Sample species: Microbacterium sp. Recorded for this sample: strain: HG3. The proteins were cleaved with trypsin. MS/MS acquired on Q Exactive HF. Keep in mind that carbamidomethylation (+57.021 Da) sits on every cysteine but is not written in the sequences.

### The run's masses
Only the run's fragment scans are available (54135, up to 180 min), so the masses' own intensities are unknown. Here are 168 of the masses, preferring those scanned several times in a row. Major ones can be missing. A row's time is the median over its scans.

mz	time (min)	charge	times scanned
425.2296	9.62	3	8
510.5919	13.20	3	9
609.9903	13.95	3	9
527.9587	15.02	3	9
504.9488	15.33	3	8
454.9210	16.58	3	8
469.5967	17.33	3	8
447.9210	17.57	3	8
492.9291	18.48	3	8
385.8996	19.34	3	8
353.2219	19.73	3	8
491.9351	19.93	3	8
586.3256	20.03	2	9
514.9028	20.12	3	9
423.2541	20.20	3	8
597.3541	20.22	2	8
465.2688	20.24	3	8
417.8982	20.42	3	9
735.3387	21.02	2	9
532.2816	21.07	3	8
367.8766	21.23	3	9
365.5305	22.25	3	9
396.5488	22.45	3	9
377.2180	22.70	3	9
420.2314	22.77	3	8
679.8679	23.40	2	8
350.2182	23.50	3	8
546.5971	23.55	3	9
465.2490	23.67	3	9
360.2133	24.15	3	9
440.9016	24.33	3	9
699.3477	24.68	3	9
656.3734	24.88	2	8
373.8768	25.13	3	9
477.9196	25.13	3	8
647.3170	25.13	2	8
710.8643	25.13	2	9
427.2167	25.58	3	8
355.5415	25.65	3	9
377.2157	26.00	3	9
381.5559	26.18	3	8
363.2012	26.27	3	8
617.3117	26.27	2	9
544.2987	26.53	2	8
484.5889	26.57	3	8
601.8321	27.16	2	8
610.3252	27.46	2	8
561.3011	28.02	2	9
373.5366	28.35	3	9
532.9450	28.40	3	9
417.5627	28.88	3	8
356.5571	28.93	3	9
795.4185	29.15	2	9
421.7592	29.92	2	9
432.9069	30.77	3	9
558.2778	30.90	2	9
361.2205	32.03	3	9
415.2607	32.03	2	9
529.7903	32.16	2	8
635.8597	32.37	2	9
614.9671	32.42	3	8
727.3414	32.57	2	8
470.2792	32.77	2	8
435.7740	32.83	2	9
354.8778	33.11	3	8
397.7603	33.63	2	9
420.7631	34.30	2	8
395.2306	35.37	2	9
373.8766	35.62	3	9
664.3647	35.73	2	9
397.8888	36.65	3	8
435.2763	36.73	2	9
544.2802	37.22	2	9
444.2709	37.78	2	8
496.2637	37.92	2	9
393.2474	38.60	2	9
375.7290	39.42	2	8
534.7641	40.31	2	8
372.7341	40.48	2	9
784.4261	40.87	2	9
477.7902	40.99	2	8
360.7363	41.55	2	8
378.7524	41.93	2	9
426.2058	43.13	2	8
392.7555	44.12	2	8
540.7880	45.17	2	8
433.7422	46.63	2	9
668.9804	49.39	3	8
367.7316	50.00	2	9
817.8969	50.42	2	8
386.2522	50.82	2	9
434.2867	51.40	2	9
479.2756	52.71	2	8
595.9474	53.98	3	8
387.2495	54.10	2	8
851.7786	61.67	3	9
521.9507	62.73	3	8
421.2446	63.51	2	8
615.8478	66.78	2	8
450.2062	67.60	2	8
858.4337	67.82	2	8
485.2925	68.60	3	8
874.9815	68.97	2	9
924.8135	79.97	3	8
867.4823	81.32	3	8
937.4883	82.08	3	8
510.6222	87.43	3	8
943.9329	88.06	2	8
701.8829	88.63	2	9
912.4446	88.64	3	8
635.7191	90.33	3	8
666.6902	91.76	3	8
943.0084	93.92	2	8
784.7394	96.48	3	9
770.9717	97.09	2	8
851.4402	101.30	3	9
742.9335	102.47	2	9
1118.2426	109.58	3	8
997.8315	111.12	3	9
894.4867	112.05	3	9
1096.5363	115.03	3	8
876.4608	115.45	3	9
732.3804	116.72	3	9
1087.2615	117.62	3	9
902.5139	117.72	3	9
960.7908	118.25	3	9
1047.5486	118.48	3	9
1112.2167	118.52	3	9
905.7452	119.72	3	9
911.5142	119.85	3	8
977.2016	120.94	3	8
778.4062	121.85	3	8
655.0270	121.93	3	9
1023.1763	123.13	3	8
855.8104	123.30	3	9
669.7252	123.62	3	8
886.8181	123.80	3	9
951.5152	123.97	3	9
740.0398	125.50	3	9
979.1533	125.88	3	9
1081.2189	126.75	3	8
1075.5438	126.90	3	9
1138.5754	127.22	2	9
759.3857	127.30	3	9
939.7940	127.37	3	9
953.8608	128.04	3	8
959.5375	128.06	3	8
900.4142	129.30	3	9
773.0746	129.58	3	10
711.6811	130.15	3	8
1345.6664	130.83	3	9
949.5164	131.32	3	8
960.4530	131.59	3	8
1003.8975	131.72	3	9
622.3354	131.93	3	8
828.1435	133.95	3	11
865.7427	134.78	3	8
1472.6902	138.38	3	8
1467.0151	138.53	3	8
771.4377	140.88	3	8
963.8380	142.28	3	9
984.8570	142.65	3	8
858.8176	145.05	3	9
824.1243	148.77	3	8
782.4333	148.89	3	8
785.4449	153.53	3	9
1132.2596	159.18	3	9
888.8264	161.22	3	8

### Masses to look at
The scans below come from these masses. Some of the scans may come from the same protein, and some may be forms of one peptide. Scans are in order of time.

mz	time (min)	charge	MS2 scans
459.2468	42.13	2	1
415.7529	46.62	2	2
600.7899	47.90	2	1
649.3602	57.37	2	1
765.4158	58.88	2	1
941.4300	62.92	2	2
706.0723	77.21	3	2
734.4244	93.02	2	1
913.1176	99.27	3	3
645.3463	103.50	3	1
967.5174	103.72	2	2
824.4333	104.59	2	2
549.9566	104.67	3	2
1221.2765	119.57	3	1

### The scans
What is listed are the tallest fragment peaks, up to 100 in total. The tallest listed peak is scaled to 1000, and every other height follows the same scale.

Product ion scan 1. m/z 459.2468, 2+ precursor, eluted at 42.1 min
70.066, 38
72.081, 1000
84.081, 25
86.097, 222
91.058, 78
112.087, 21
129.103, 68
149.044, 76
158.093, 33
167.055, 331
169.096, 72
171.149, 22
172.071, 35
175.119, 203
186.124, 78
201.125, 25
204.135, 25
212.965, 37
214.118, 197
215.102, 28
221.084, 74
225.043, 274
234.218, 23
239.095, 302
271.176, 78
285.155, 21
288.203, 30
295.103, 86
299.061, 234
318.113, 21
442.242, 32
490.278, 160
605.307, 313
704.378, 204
Peaks accounted for: y(1)+ +R = 175.119, y(2)+ +I = 288.203, y(4)+ +AM = 490.278, y(5)+ +D = 605.307, y(6)+ +V = 704.378, b(3)+ +GGV = 214.118, y(1)-NH3+ = 158.093, y(2)-NH3+ = 271.176, a(3)+ = 186.124, int(VD) = 215.102, int(DAM) = 318.113, immonium V = 72.081, immonium L/I = 86.097, immonium R-NH3 = 112.087
Ranked matches: {"GGVVDAMIR": 0.99}

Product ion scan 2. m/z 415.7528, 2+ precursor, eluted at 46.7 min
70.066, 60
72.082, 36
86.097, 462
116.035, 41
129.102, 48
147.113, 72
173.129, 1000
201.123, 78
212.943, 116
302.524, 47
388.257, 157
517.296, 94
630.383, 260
Peaks accounted for: y(1)+ +K = 147.113, y(4)+ +LGA = 388.257, y(5)+ +E = 517.296, y(6)+ +L = 630.383, b(2)+ +SL = 201.123, y(1)-H2O+ = 129.102, a(2)+ = 173.129, immonium L/I = 86.097
Ranked matches: {"SLLELGAK": 0.99}

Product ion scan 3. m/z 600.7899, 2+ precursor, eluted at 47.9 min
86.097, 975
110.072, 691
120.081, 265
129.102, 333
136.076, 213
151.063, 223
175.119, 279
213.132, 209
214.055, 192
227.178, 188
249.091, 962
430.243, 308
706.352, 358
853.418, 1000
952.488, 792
Peaks accounted for: y(1)+ +R = 175.119, y(4)+ +SPA = 430.243, y(6)+ +FE = 706.352, y(7)+ +F = 853.418, y(8)+ +V = 952.488, b(2)+ +TM[+15.9949] = 249.091, immonium F = 120.081
Ranked matches: {"TM[+15.9949]VFFESPAR": 0.99}

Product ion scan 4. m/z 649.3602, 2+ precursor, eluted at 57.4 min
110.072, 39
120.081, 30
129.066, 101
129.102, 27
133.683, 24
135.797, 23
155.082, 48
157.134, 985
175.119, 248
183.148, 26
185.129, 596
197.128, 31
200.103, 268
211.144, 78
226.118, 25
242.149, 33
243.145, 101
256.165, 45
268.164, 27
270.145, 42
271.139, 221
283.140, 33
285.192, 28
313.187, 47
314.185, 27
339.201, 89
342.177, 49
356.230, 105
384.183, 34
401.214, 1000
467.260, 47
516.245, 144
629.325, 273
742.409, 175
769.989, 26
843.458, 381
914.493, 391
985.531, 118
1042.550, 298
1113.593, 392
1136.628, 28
Peaks accounted for: y(1)+ +R = 175.119, y(3)+ +PE = 401.214, y(4)+ +D = 516.245, y(5)+ +L = 629.325, y(6)+ +I = 742.409, y(7)+ +T = 843.458, y(8)+ +A = 914.493, y(9)+ +A = 985.531, y(10)+ +G = 1042.550, y(11)+ +A = 1113.593, b(2)+ +AI = 185.129, b(3)+ +A = 256.165, b(4)+ +G = 313.187, a(2)+ = 157.134, a(4)+ = 285.192, int(AG) = 129.066, int(AGA) = 200.103, int(IAG) = 242.149, int(AGAA) = 271.139
Ranked matches: {"AIAGAATILDPER": 0.80, "ALAGAATLLDPER": 0.15}
The I/L forms fit the peaks equally well.

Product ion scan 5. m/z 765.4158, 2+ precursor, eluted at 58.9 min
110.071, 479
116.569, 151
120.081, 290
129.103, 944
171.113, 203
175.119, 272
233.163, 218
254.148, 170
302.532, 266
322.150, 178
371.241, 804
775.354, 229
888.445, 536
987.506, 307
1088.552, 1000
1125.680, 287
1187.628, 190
Peaks accounted for: y(1)+ +R = 175.119, y(3)+ +PV = 371.241, y(7)+ = 775.354, y(8)+ +L = 888.445, y(9)+ +V = 987.506, y(10)+ +T = 1088.552, y(11)+ +V = 1187.628, b(2)+ +LG = 171.113, b(3)-H2O+ = 254.148
Ranked matches: {"LGTAVTVLSSDDPVR": 0.99}

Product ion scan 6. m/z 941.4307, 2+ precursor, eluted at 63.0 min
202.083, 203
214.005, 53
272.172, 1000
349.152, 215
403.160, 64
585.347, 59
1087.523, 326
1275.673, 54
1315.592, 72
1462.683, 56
Peaks accounted for: y(2)+ +PR = 272.172, y(9)+ = 1087.523, y(11)+ +NN = 1315.592, y(12)+ +F = 1462.683, b(2)+ +SN = 202.083, b(3)+ +F = 349.152, b(4)-NH3+ = 403.160
Ranked matches: {"SNFAFNNPAFQQ[+0.9840]QDPR": 0.30, "SNFAFNNPAFQ[+0.9840]QQDPR": 0.30, "SNFAFNNPAFQQQ[+0.9840]DPR": 0.25}
The doubt is over which residue is modified.

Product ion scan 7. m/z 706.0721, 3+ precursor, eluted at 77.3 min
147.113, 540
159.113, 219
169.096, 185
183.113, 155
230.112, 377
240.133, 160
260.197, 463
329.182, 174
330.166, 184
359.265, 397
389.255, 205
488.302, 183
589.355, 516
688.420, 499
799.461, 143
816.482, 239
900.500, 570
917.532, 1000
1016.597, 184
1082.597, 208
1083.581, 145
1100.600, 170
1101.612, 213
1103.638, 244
Peaks accounted for: y(1)+ +K = 147.113, y(2)+ +L = 260.197, y(3)+ +V = 359.265, y(4)+ +E = 488.302, y(5)+ +T = 589.355, y(6)+ +V = 688.420, y(7)+ +Q = 816.482, y(8)+ +T = 917.532, y(9)+ +V = 1016.597, y(10)+ +S = 1103.638, b(3)+ +KFL = 389.255, b(10)+ = 900.500, b(12)+ +LS = 1100.600, y(7)-NH3+ = 799.461, b(12)-H2O+ = 1082.597, b(12)-NH3+ = 1083.581, int(PA) = 169.096, int(TQ) = 230.112, int(PAA) = 240.133, int(VTQ) = 329.182, int(VTE) = 330.166, b(12)+ 13C = 1101.612
Ranked matches: {"KFLPAAGSAGLSVTQVTEVLK": 0.99}

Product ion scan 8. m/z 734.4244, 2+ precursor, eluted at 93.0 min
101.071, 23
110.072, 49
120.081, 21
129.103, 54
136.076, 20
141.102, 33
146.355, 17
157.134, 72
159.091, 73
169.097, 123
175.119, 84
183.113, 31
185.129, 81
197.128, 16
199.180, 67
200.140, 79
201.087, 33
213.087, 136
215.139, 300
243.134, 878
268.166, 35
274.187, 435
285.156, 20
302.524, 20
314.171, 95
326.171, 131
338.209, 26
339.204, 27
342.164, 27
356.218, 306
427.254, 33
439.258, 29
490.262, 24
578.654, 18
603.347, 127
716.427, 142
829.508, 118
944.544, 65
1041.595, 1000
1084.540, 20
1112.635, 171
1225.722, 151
Peaks accounted for: y(1)+ +R = 175.119, y(2)+ +V = 274.187, y(4)+ +TD = 490.262, y(5)+ +I = 603.347, y(6)+ +I = 716.427, y(7)+ +I = 829.508, y(8)+ +D = 944.544, y(9)+ +P = 1041.595, y(10)+ +A = 1112.635, y(11)+ +L = 1225.722, b(2)+ +LE = 243.134, b(3)+ +L = 356.218, b(4)+ +A = 427.254, b(3)-H2O+ = 338.209, a(2)+ = 215.139, int(AP-CO) = 141.102, int(LA-CO) = 157.134, int(AP) = 169.097, int(LA) = 185.129, int(PD) = 213.087, int(ELA) = 314.171, int(PDI) = 326.171, int(PDII) = 439.258
Ranked matches: {"LELAPDIIITDVR": 0.99}

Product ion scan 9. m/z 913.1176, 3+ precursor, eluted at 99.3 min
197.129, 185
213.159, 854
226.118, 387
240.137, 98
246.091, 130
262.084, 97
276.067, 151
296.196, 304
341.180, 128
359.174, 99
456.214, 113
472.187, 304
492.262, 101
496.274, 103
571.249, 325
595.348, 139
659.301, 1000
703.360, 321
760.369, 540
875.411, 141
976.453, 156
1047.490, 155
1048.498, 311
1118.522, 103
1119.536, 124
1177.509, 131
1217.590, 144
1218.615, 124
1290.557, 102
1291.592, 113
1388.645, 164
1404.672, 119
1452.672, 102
Peaks accounted for: no assignments
Ranked matches: unknown

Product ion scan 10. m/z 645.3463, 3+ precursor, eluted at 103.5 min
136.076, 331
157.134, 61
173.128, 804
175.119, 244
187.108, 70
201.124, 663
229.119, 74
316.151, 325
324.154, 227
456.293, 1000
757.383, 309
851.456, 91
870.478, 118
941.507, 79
Peaks accounted for: y(1)+ +R = 175.119, y(4)+ +PAL = 456.293, y(7)+ +DAD = 757.383, y(8)+ +L = 870.478, y(9)+ +A = 941.507, b(2)+ +TV = 201.124, b(3)+ +D = 316.151, b(8)+ = 851.456, a(2)+ = 173.128, int(LD) = 229.119, int(PPE) = 324.154
Ranked matches: {"TVDVPPELAAALDADPALR": 0.90}

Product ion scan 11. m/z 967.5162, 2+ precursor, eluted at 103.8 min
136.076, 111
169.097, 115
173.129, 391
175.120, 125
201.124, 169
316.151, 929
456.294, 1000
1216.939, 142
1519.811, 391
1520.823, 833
Same neutral mass as scan 10, at another charge and at about the same time. The peaks in common include scan 10's b(2)+, b(3)+, y(1)+ and y(4)+.
Peaks accounted for: y(1)+ +R = 175.120, y(4)+ +PAL = 456.294, y(15)+ = 1519.811, b(2)+ +TV = 201.124, b(3)+ +D = 316.151, a(2)+ = 173.129, int(PA) = 169.097
Ranked matches: {"TVDVPPELAAALDADPALR": 0.90}

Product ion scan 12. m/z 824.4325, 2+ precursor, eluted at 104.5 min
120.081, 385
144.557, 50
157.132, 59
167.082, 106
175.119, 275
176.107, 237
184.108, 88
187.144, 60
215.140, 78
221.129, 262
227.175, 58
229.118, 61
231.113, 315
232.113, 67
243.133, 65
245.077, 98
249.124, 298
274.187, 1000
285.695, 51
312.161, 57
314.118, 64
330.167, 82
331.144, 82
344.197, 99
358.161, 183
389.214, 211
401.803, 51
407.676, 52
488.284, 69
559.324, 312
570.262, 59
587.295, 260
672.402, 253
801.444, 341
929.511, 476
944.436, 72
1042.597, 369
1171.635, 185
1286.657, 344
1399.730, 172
Peaks accounted for: y(1)+ +R = 175.119, y(2)+ +V = 274.187, y(3)+ +D = 389.214, y(4)+ +V = 488.284, y(5)+ +A = 559.324, y(6)+ +I = 672.402, y(7)+ +E = 801.444, y(8)+ +Q = 929.511, y(9)+ +L = 1042.597, y(10)+ +E = 1171.635, y(11)+ +D = 1286.657, y(12)+ +L = 1399.730, b(2)+ +FT = 249.124, b(2)-H2O+ = 231.113, b(3)-H2O+ = 344.197, a(2)+ = 221.129, int(TL-CO) = 187.144, int(TL) = 215.140, int(LD) = 229.118, int(EL) = 243.133, int(DE) = 245.077, int(TLD) = 330.167, int(LDE) = 358.161, immonium F = 120.081
Ranked matches: {"FTLDELQEIAVDVR": 0.99}

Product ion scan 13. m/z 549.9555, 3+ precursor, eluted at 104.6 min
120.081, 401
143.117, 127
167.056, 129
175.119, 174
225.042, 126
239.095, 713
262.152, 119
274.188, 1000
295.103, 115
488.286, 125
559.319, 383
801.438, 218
The same neutral mass as scan 12, at another charge and at about the same time. Shared peaks include that scan's y(1)+, y(2)+, y(4)+ and y(5)+.
Peaks accounted for: y(1)+ +R = 175.119, y(2)+ +V = 274.188, y(4)+ +VD = 488.286, y(5)+ +A = 559.319, immonium F = 120.081
Ranked matches: {"FTLDELQEIAVDVR": 0.90}

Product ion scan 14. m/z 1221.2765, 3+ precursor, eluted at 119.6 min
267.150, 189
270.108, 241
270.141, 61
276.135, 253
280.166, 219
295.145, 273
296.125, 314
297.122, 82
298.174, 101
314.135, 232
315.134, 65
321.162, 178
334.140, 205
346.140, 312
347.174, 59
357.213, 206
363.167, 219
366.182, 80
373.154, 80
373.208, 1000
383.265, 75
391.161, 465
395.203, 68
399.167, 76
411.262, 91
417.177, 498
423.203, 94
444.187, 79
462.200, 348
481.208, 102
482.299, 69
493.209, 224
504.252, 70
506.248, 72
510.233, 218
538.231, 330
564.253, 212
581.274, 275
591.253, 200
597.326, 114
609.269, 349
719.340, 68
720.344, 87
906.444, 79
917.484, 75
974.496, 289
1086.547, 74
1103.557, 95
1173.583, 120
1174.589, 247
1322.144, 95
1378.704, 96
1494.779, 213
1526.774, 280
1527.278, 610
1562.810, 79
Peaks accounted for: no assignments
Ranked matches: no confident match

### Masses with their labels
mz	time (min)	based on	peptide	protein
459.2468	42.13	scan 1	GGVVDAMIR	DUF2183 domain-containing protein (A0AAD4A0I6)
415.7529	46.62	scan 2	SLLELGAK	-
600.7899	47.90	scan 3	TM[+15.9949]VFFESPAR	rsmI
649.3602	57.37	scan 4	AIAGAATILDPER (I or L uncertain)	Transcriptional regulator (A0A4Y4B5B9)
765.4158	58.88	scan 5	LGTAVTVLSSDDPVR	Oxidoreductase (A0A4Y4B859)
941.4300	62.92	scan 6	SNFAFNNPAFQQ[+0.9840]QDPR (site uncertain)	Bax inhibitor-1/YccA family protein (A0AAJ5VCX9)
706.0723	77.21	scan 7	KFLPAAGSAGLSVTQVTEVLK	-
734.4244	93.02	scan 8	LELAPDIIITDVR	-
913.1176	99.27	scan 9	unlabelled	-
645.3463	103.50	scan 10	TVDVPPELAAALDADPALR	-
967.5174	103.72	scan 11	TVDVPPELAAALDADPALR	-
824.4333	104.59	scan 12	FTLDELQEIAVDVR	L-lactate dehydrogenase (A0ACD4BB00)
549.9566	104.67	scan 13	FTLDELQEIAVDVR	L-lactate dehydrogenase (A0ACD4BB00)
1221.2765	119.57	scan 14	unlabelled	-